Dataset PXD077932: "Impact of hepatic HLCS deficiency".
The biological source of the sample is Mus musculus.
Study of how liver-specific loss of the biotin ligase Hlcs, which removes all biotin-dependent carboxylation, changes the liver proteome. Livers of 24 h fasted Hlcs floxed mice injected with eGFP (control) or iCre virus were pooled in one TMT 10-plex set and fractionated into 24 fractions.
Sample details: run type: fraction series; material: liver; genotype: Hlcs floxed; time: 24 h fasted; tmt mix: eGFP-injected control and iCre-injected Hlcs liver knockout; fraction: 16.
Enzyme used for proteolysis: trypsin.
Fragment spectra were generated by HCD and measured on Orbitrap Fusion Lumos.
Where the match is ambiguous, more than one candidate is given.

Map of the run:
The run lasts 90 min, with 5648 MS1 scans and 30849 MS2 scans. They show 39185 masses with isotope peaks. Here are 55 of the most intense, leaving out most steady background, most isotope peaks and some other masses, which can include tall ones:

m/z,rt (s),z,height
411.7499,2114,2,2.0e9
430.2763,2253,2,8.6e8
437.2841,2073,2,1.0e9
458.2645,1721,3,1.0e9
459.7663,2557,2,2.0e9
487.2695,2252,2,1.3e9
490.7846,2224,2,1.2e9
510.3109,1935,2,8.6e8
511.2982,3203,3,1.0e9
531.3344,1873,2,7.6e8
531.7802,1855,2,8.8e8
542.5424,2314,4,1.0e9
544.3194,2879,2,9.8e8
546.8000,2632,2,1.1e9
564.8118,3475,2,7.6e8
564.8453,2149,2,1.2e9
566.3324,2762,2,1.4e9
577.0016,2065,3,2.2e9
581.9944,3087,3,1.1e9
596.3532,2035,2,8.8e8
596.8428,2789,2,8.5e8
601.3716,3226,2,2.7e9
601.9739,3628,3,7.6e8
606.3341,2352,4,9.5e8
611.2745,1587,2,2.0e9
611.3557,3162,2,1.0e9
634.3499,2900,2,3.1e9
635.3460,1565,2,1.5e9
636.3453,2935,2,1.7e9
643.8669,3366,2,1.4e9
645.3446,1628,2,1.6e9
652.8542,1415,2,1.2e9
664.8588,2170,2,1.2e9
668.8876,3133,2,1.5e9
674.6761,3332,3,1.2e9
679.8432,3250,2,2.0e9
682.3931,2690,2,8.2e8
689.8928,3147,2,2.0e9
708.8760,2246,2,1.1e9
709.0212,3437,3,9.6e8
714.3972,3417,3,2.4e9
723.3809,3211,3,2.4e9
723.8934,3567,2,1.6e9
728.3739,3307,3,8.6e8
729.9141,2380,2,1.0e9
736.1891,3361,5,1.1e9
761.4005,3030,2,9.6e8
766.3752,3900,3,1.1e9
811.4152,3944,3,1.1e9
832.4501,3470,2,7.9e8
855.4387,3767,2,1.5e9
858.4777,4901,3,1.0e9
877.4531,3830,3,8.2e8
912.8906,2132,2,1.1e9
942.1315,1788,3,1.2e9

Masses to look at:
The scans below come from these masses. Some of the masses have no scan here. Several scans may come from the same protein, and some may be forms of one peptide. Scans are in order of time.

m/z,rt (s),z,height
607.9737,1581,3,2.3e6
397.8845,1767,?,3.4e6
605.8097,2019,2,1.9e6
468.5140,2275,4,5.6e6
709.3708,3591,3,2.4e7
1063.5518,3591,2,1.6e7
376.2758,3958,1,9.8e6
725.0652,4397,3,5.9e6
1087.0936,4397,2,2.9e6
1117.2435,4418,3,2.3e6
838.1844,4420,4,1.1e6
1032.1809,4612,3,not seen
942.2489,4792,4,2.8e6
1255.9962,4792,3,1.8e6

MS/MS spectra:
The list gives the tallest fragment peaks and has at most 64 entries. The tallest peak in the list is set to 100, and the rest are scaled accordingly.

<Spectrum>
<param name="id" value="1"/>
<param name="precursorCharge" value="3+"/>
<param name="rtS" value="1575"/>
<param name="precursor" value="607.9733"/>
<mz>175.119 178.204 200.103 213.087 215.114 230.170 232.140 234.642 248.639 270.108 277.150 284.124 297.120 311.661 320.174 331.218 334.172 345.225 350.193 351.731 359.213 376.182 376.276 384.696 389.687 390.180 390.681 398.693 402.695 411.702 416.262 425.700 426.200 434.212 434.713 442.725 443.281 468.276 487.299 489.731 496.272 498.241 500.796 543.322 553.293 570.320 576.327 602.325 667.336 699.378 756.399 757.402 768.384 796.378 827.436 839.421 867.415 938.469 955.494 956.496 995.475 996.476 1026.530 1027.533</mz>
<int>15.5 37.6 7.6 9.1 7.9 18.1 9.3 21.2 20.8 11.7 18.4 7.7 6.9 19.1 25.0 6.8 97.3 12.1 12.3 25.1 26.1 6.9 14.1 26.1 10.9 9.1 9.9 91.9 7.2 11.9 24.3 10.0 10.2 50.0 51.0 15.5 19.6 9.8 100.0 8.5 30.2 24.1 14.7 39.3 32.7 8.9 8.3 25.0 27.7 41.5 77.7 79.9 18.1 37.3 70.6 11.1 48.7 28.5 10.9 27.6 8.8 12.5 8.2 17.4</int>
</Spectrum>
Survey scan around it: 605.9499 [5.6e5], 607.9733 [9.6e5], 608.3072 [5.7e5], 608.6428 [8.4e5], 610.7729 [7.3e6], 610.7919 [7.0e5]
Possible identities:
#1 (+229.16)-EHGNEAQAGPDAALGR [confident]
Source protein: 3'(2'),5'-bisphosphate nucleotidase 1 (Bpnt1, A0A1B0GRV0)
Fragment annotation: y1 175.119, internal AQ 200.103, internal PD 213.087, y2-NH3 215.114, cleaved tag 230.170, y2 232.140, b2(2+) 248.639, internal GPD 270.108, b3(2+) 277.150, internal PDA 284.124, a1 331.218, b4(2+) 334.172, y3 345.225, y7(2+) 350.193, b1 359.213, b5-H2O(2+) 389.687, b5-NH3(2+) 390.180, b5(2+) 398.693, y4 416.262, b6-NH3(2+) 425.700, b6-NH3(2+) 13C 426.200, b6(2+) 434.212, b6(2+) 13C 434.713, a2 468.276, y5 487.299, b7-NH3(2+) 489.731, b2 496.272, b7(2+) 498.241, b3 553.293, y6 602.325, b4 667.336, y7 699.378, y8 756.399, a5 768.384, b5 796.378, y9 827.436, a6 839.421, b6 867.415, y10-NH3 938.469, y10 955.494, b7 995.475, y11 1026.530

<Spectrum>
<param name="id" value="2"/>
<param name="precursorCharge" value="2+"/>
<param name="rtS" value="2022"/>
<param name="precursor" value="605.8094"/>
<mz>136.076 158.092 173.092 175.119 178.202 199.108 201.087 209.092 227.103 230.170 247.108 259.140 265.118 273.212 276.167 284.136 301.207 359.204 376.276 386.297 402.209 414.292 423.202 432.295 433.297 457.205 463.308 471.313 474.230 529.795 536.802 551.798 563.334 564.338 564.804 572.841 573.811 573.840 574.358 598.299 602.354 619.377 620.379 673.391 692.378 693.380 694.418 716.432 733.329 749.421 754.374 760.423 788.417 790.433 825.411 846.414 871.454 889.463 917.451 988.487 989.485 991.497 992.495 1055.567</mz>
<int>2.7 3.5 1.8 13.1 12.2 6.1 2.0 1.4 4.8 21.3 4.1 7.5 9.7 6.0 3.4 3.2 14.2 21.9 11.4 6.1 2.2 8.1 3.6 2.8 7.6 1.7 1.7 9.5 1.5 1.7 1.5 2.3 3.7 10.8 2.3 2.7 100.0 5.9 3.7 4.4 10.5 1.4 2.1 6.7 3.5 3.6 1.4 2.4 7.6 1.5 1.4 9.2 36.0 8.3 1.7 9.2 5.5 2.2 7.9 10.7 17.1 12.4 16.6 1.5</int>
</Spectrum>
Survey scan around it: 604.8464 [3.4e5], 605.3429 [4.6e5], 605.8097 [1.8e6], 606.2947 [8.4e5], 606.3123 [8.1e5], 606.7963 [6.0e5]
Possible identities:
#1 (+229.16)-AIGMADM(+15.99)TR [confident]
Source protein: Phosphatidate phosphatase LPIN1 (Lpin1, Q91ZP3) (or a close relative)
Fragment annotation: y1-NH3 158.092, y1 175.119, cleaved tag 230.170, y2-NH3 259.140, a1 273.212, y2 276.167, b1 301.207, y3-CH4SO 359.204, a2 386.297, b2 414.292, y3 423.202, b3 471.313, y4-CH4SO 474.230, precursor-CH4SO(2+) 573.811, a4 574.358, b4 602.354, b5 673.391, y7-CH4SO 733.329, a6 760.423, b6 788.417, y8-CH4SO 846.414, b7-CH4SO 871.454, b7-H2O 917.451

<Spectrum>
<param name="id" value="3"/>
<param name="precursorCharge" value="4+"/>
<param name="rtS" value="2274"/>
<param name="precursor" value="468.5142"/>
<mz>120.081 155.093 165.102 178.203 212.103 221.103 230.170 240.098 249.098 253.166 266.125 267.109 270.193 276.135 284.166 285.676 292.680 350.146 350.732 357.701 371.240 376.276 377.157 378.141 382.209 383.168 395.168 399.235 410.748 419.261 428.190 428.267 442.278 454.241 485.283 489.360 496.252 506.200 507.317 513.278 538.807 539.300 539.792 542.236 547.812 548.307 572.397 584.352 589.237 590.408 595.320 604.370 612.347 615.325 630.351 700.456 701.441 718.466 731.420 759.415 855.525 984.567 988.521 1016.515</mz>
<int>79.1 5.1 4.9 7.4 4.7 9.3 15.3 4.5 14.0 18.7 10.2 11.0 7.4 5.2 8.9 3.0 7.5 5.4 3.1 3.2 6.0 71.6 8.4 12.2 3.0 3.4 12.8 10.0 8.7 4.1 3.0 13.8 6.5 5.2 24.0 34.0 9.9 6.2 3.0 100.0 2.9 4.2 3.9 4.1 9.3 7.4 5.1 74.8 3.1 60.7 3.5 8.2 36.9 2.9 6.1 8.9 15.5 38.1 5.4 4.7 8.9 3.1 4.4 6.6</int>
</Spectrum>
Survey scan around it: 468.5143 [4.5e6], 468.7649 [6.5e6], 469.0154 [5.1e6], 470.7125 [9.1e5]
Possible identities:
#1 LRENVFQEHQTLK(+229.16) [confident]
Source protein: Src substrate cortactin (Cttn, Q60598)
Fragment annotation: imm(F) 120.081, cleaved tag 230.170, internal EH-H2O 249.098, b2-NH3 253.166, internal HQ 266.125, internal EH 267.109, b2 270.193, internal FQ 276.135, y4-H2O(2+) 350.732, a3 371.240, y1 376.276, internal QEH-H2O 377.157, b3-NH3 382.209, internal QEH 395.168, b3 399.235, y5-H2O(2+) 419.261, y5(2+) 428.267, a4 485.283, y2 489.360, b4-NH3 496.252, b4 513.278, internal FQEH 542.236, y7-H2O(2+) 547.812, y7-NH3(2+) 548.307, y3-H2O 572.397, a5 584.352, y3 590.408, b5-NH3 595.320, b5 612.347, y8(2+) 630.351, y4-H2O 700.456, y4-NH3 701.441, y4 718.466, a6 731.420, b6 759.415, y5 855.525, y6 984.567, a8 988.521, b8 1016.515

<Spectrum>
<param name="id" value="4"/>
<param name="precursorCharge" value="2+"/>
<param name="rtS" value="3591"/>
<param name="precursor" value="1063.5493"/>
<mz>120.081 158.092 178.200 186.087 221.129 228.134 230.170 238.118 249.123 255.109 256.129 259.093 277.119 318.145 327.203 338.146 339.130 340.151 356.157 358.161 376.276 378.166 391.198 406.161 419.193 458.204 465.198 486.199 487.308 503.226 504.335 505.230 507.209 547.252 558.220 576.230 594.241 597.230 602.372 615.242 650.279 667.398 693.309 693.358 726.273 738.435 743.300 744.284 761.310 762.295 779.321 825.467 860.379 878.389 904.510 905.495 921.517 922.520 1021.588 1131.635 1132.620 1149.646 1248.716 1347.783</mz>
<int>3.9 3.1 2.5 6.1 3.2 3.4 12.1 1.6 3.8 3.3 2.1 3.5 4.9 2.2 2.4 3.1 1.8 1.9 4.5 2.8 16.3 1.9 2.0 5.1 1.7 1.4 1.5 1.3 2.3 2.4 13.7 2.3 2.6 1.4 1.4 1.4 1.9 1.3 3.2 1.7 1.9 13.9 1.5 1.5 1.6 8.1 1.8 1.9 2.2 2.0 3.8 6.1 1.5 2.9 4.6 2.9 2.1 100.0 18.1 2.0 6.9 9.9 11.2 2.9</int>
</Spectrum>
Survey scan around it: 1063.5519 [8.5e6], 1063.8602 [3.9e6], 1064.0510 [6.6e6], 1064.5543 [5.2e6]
Possible identities:
#1 NASTFEEVVQVPSAYQK(+229.16) [confident]
Source protein: Src substrate cortactin (Cttn, Q60598)
Fragment annotation: imm(F) 120.081, a2 158.092, b2 186.087, internal TF-CO 221.129, internal VQ 228.134, cleaved tag 230.170, internal PSA-H2O 238.118, internal TF 249.123, b3-H2O 255.109, internal PSA 256.129, internal EE 259.093, internal FE 277.119, internal VVQ 327.203, internal EEV-H2O 340.151, b4-H2O 356.157, internal EEV 358.161, y1 376.276, internal TFE 378.166, internal FEE 406.161, internal PSAY 419.193, internal STFE 465.198, y2-NH3 487.308, b5-H2O 503.226, y2 504.335, internal FEEV 505.230, internal TFEE 507.209, internal PSAYQ 547.252, b6 650.279, y3 667.398, y4 738.435, b7-H2O 761.310, b7-NH3 762.295, b7 779.321, y5 825.467, b8-H2O 860.379, b8 878.389, y6-H2O 904.510, y6-NH3 905.495, y6 922.520, y7 1021.588, y8-H2O 1131.635, y8-NH3 1132.620, y8 1149.646, y9 1248.716, y10 1347.783

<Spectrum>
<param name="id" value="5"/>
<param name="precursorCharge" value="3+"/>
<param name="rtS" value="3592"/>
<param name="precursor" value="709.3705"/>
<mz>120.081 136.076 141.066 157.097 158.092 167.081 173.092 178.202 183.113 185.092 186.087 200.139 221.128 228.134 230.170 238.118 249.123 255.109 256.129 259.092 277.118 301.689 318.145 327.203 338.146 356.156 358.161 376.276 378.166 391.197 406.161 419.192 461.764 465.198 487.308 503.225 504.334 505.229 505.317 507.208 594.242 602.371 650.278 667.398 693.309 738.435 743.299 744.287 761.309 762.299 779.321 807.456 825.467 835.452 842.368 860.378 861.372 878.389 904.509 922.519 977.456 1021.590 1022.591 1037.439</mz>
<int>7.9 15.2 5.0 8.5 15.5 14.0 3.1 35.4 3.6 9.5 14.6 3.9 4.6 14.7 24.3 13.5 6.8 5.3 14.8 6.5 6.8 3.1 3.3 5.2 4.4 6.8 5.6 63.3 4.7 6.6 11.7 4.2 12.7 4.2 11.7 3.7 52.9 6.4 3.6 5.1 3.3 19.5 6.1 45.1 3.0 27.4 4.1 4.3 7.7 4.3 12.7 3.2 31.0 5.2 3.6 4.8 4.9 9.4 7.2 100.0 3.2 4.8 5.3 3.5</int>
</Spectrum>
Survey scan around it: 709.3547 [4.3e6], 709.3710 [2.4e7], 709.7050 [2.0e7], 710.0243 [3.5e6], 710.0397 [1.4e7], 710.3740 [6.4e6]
The same neutral mass as scan 4, at another charge and at about the same time. Recurring here: scan 4's b8, y1, y2, y3, y4, y5, y6 and y7.
Possible identities:
#1 NASTFEEVVQVPSAYQK(+229.16) [confident]
Source protein: Src substrate cortactin (Cttn, Q60598)
Fragment annotation: imm(F) 120.081, imm(Y) 136.076, internal PS-CO 157.097, a2 158.092, internal PS-H2O 167.081, internal PS 185.092, b2 186.087, internal VQ-CO 200.139, internal TF-CO 221.128, internal VQ 228.134, cleaved tag 230.170, internal PSA-H2O 238.118, internal TF 249.123, b3-H2O 255.109, internal PSA 256.129, internal EE 259.092, internal FE 277.118, internal VVQ 327.203, b4-H2O 356.156, internal EEV 358.161, y1 376.276, internal TFE 378.166, internal FEE 406.161, internal PSAY 419.192, y6(2+) 461.764, internal STFE 465.198, y2-NH3 487.308, b5-H2O 503.225, y2 504.334, internal FEEV 505.229, internal TFEE 507.208, b6 650.278, y3 667.398, y4 738.435, b7-H2O 761.309, b7-NH3 762.299, b7 779.321, y5-H2O 807.456, y5 825.467, b8-H2O 860.378, b8 878.389, y6-H2O 904.509, y6 922.519, b9 977.456, y7 1021.590, y7 13C 1022.591

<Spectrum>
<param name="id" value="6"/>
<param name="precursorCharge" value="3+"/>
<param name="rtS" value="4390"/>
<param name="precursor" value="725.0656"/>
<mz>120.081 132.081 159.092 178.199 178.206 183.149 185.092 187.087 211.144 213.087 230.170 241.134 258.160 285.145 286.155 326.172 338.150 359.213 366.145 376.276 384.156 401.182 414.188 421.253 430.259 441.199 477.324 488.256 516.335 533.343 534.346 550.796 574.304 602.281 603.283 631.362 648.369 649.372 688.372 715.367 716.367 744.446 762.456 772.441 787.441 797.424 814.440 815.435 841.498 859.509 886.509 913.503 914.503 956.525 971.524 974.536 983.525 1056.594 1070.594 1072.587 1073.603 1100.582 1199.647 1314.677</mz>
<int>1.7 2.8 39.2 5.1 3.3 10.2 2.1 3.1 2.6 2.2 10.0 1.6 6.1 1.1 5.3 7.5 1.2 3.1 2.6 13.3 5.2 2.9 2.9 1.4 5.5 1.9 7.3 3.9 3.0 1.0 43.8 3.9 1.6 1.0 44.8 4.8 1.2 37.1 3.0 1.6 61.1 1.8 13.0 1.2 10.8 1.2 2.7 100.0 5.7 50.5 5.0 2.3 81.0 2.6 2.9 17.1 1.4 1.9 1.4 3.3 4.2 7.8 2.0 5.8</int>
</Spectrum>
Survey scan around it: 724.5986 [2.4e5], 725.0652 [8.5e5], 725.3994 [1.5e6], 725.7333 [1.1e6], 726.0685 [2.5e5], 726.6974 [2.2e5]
Possible identities:
#1 (+229.16)-EEDLVVWVDPLDGTK(+229.16) [confident]
Source protein: 3'(2'),5'-bisphosphate nucleotidase 1 (Bpnt1, A0A1B0GRV0)
Fragment annotation: imm(W) 159.092, internal PL-CO 183.149, internal DP-CO 185.092, internal PL 211.144, internal DP 213.087, cleaved tag 230.170, internal VW-CO 258.160, internal VW 286.155, internal DPL 326.172, b1 359.213, y1 376.276, internal WVD 401.182, y6-H2O(2+) 421.253, y6(2+) 430.259, internal DPLD 441.199, y2 477.324, b2 488.256, y3-H2O 516.335, y3 534.346, b3 603.283, y4-H2O 631.362, y4 649.372, a4 688.372, b4 716.367, y5-H2O 744.446, y5 762.456, a5 787.441, b5-H2O 797.424, b5 815.435, y6-H2O 841.498, y6 859.509, a6 886.509, b6 914.503, y7-H2O 956.525, y7 974.536, a7 1072.587, y8 1073.603, b7 1100.582, b8 1199.647, b9 1314.677

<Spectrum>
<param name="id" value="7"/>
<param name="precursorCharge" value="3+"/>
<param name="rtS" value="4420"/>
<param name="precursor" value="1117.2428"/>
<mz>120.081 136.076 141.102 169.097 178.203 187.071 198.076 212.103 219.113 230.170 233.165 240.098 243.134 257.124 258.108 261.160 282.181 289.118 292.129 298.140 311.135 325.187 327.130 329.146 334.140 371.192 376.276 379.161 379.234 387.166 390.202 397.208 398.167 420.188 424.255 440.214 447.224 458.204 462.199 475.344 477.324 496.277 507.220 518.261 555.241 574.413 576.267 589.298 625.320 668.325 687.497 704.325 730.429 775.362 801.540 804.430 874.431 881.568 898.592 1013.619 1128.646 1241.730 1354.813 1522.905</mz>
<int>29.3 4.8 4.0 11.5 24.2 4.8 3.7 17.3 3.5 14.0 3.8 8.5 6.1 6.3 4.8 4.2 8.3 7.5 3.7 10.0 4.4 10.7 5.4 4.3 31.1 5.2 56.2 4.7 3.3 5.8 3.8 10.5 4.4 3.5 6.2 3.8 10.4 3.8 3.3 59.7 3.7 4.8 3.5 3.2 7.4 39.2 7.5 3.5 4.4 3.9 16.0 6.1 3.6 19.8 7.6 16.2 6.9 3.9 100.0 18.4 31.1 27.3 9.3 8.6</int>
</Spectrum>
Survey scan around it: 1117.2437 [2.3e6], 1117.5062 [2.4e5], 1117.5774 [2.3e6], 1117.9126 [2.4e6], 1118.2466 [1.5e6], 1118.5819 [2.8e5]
Possible identities:
#1 DAFLEQAVSYQQFADNPAIIDDPNLVVK(+229.16) [confident]
Source protein: Phosphatidate phosphatase LPIN1 (Lpin1, Q91ZP3)
Fragment annotation: imm(F) 120.081, imm(Y) 136.076, internal PA-CO 141.102, internal PA 169.097, b2 187.071, internal NP 212.103, internal AF 219.113, cleaved tag 230.170, internal FL-CO 233.165, internal EQ-H2O 240.098, internal LE 243.134, internal QQ 257.124, internal EQ 258.108, internal FL 261.160, internal PAI 282.181, internal YQ 292.129, internal EQA-H2O 311.135, internal PNL 325.187, internal DNP 327.130, internal EQA 329.146, b3 334.140, internal LEQ 371.192, y1 376.276, internal SYQ 379.161, internal FLE 390.202, internal ADNP 398.167, internal YQQ 420.188, internal PNLV 424.255, internal DPNL 440.214, b4 447.224, internal QFAD 462.199, y2 475.344, internal SYQQ 507.220, internal FLEQ 518.261, y3 574.413, b5 576.267, internal PAIIDD 625.320, y4 687.497, b6 704.325, b7 775.362, y5 801.540, b8 874.431, y6-NH3 881.568, y6 898.592, y7 1013.619, y8 1128.646, y9 1241.730, y10 1354.813, y12 1522.905

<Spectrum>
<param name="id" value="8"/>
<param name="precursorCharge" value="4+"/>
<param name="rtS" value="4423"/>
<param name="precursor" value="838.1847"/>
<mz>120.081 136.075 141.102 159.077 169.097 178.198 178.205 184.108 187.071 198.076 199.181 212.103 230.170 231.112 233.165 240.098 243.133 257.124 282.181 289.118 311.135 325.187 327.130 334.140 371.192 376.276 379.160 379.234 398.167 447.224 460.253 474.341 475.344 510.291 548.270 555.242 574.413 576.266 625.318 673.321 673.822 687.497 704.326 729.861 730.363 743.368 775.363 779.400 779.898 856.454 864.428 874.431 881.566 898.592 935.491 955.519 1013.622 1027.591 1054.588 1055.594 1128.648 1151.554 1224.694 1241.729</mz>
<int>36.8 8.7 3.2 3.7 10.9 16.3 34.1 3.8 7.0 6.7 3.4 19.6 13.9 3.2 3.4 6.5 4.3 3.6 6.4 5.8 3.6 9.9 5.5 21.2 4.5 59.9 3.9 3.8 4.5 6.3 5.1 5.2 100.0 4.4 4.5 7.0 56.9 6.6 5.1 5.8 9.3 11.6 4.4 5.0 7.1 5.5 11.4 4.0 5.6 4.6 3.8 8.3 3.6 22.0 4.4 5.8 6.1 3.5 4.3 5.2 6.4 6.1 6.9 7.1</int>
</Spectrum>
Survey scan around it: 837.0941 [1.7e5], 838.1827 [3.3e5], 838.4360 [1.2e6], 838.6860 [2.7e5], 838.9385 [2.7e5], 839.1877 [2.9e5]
Same neutral mass as scan 7, in a different charge state and at about the same time. Shared peaks include that scan's y1, y2, y3, y4, y6, y7, y8 and y9.
Possible identities:
#1 DAFLEQAVSYQQFADNPAIIDDPNLVVK(+229.16) [confident]
Source protein: Phosphatidate phosphatase LPIN1 (Lpin1, Q91ZP3)
Fragment annotation: imm(F) 120.081, imm(Y) 136.075, internal PA-CO 141.102, a2 159.077, internal PA 169.097, internal NP-CO 184.108, b2 187.071, internal NP 212.103, cleaved tag 230.170, internal LE 243.133, internal QQ 257.124, internal PAI 282.181, internal PNL 325.187, internal DNP 327.130, b3 334.140, internal LEQ 371.192, y1 376.276, internal SYQ 379.160, internal ADNP 398.167, b4 447.224, y2 475.344, internal PAIID 510.291, a5 548.270, y3 574.413, b5 576.266, internal PAIIDD 625.318, y4 687.497, b6 704.326, b7 775.363, b8 874.431, y6-NH3 881.566, y6 898.592, y7 1013.622, y8 1128.648, y9-NH3 1224.694, y9 1241.729

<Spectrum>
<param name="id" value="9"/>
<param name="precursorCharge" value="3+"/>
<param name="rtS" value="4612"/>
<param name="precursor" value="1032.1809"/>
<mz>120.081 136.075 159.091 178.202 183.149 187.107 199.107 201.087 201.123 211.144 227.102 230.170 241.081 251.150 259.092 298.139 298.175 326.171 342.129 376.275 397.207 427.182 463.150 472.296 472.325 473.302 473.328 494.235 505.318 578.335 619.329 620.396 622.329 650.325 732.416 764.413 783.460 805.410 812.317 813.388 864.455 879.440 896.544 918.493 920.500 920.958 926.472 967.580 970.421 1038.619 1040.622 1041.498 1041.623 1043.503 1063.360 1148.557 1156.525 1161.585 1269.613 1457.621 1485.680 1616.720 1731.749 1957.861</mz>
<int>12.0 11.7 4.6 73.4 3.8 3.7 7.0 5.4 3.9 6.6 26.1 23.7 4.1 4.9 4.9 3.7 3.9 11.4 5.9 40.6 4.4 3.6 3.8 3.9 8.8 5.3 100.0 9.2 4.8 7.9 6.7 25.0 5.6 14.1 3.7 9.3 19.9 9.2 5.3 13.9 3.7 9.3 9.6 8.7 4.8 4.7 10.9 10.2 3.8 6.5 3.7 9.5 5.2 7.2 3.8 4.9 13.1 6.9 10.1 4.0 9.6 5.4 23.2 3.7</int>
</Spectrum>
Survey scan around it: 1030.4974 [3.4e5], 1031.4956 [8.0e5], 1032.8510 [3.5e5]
Possible identities:
#1 HLGADGVYLDDLTDMDPEVAALYFPK(+229.16) [confident]
Source protein: Phosphatidate phosphatase LPIN1 (Lpin1, Q91ZP3)
Fragment annotation: imm(F) 120.081, imm(Y) 136.075, internal PE-CO 199.107, internal PE 227.102, cleaved tag 230.170, b2 251.150, internal PEV 326.171, internal DPE 342.129, y1 376.275, internal PEVA 397.207, internal TDMD 463.150, y2 473.328, b5 494.235, y3 620.396, a7 622.329, b7 650.325, y4 783.460, b8 813.388, y5 896.544, b9 926.472, y6 967.580, b18-H2O(2+) 970.421, y7 1038.619, b10 1041.498, b11 1156.525, b12 1269.613, b14 1485.680, b15 1616.720, b16 1731.749, b18 1957.861

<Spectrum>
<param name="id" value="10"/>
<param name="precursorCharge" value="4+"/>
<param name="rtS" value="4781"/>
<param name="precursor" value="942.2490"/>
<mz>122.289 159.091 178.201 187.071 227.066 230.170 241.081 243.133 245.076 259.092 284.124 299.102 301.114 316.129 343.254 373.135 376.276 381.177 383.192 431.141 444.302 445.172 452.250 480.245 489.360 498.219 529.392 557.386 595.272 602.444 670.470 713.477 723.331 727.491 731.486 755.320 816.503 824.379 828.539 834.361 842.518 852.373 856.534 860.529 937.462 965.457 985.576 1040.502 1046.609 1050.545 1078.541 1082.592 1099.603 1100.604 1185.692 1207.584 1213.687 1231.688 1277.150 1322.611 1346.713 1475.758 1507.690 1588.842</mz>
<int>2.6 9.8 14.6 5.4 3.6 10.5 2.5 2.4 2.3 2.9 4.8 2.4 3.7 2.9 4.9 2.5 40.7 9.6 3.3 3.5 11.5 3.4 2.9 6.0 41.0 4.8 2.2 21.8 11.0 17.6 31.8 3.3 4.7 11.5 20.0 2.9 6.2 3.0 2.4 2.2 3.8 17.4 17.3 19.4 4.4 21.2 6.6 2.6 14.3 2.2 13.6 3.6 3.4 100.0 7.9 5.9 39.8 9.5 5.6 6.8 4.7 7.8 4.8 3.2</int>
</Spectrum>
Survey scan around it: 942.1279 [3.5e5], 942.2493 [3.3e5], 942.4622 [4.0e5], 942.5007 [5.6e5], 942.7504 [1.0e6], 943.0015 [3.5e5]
Possible identities:
#1 (+229.16)-LTIIGEEDLPPGEVDQELIEDGQWEEILK(+229.16) [confident]
Source protein: 3'(2'),5'-bisphosphate nucleotidase 1 (Bpnt1, A0A1B0GRV0)
Fragment annotation: imm(W) 159.091, internal GE 187.071, internal ED-H2O 227.066, cleaved tag 230.170, internal EE-H2O 241.081, internal EL 243.133, internal ED 245.076, internal EE 259.092, internal PGE 284.124, internal DGQ 301.114, internal WE 316.129, b1 343.254, internal DQE 373.135, y1 376.276, internal PPGE 381.177, internal PGEV 383.192, internal GEED 431.141, b2 444.302, internal WEE 445.172, internal PPGEV 480.245, y2 489.360, internal PGEVD 498.219, a3 529.392, b3 557.386, internal PPGEVD 595.272, y3 602.444, b4 670.470, y4-H2O 713.477, b5 727.491, y4 731.486, a6 828.539, y5-H2O 842.518, b6 856.534, y5 860.529, b7 985.576, y6 1046.609, b8-H2O 1082.592, b8 1100.604, a9 1185.692, b9 1213.687, y8 1231.688, y20(2+) 1277.150, y9 1346.713, y10 1475.758, y11 1588.842

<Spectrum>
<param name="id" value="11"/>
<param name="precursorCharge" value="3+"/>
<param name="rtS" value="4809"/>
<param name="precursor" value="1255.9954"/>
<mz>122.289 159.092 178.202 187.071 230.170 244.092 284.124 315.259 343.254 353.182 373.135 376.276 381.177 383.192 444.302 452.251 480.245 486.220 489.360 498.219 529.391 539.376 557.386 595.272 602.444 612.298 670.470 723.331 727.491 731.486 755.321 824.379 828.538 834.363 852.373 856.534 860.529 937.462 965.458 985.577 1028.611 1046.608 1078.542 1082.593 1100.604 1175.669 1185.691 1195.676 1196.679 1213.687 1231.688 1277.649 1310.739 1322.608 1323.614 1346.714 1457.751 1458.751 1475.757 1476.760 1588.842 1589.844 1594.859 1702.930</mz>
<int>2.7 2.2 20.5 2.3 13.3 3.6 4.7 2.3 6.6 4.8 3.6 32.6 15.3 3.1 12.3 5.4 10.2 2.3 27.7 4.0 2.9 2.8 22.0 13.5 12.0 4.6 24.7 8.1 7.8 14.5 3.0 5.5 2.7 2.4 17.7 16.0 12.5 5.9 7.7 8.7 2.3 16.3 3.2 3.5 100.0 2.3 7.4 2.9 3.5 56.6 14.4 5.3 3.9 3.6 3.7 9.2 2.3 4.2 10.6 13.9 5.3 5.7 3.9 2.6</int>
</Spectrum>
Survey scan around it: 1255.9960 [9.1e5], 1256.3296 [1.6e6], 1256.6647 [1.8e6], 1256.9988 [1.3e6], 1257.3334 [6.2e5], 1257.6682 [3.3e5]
Same neutral mass as scan 10, at another charge and at about the same time. The peaks in common include that scan's y3, y4, y5, y6, y8, y9, y10 and y11.
Possible identities:
#1 (+229.16)-LTIIGEEDLPPGEVDQELIEDGQWEEILK(+229.16) [confident]
Source protein: 3'(2'),5'-bisphosphate nucleotidase 1 (Bpnt1, A0A1B0GRV0)
Fragment annotation: imm(W) 159.092, internal GE 187.071, cleaved tag 230.170, internal DQ 244.092, internal PGE 284.124, a1 315.259, b1 343.254, internal DQE 373.135, y1 376.276, internal PPGE 381.177, internal PGEV 383.192, b2 444.302, internal PPGEV 480.245, internal DQEL 486.220, y2 489.360, internal PGEVD 498.219, a3 529.391, b3-H2O 539.376, b3 557.386, internal PPGEVD 595.272, y3 602.444, b4 670.470, b5 727.491, y4 731.486, a6 828.538, b6 856.534, y5 860.529, b7 985.577, y6 1046.608, y16-NH3(2+) 1078.542, b8-H2O 1082.593, b8 1100.604, a9 1185.691, b9-H2O 1195.676, b9-H2O 13C 1196.679, b9 1213.687, y8 1231.688, b10 1310.739, y9 1346.714, y10-H2O 1457.751, y10 1475.757, y10 13C 1476.760, y11 1588.842, y11 13C 1589.844

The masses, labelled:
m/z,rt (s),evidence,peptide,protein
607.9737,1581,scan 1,(+229.16)-EHGNEAQAGPDAALGR,Bpnt1
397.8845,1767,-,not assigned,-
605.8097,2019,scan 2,(+229.16)-AIGMADM(+15.99)TR,Lpin1 (or a close relative)
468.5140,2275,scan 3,LRENVFQEHQTLK(+229.16),Cttn
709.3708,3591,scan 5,NASTFEEVVQVPSAYQK(+229.16),Cttn
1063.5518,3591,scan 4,NASTFEEVVQVPSAYQK(+229.16),Cttn
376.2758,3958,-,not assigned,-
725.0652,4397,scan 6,(+229.16)-EEDLVVWVDPLDGTK(+229.16),Bpnt1
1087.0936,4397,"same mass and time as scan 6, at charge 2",(+229.16)-EEDLVVWVDPLDGTK(+229.16),Bpnt1
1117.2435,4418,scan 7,DAFLEQAVSYQQFADNPAIIDDPNLVVK(+229.16),Lpin1
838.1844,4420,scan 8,DAFLEQAVSYQQFADNPAIIDDPNLVVK(+229.16),Lpin1
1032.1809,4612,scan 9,HLGADGVYLDDLTDMDPEVAALYFPK(+229.16),Lpin1
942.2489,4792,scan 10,(+229.16)-LTIIGEEDLPPGEVDQELIEDGQWEEILK(+229.16),Bpnt1
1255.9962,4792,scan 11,(+229.16)-LTIIGEEDLPPGEVDQELIEDGQWEEILK(+229.16),Bpnt1

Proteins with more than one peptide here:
- Scans 1, 6, 10 and 11: 3 peptides of 3'(2'),5'-bisphosphate nucleotidase 1 (Bpnt1, A0A1B0GRV0). These scans cover residues 69-97, 109-123 and 167-182 of its 323 residues.
- Scans 2, 7, 8 and 9: 3 peptides of Phosphatidate phosphatase LPIN1 (Lpin1, Q91ZP3). These scans cover residues 425-450, 515-542 and 760-768 of its 924 residues. 1 of the peptides could also come from a close relative.
- Scans 3, 4 and 5: 2 peptides of Src substrate cortactin (Cttn, Q60598). These scans cover residues 58-70 and 320-336 of its 546 residues.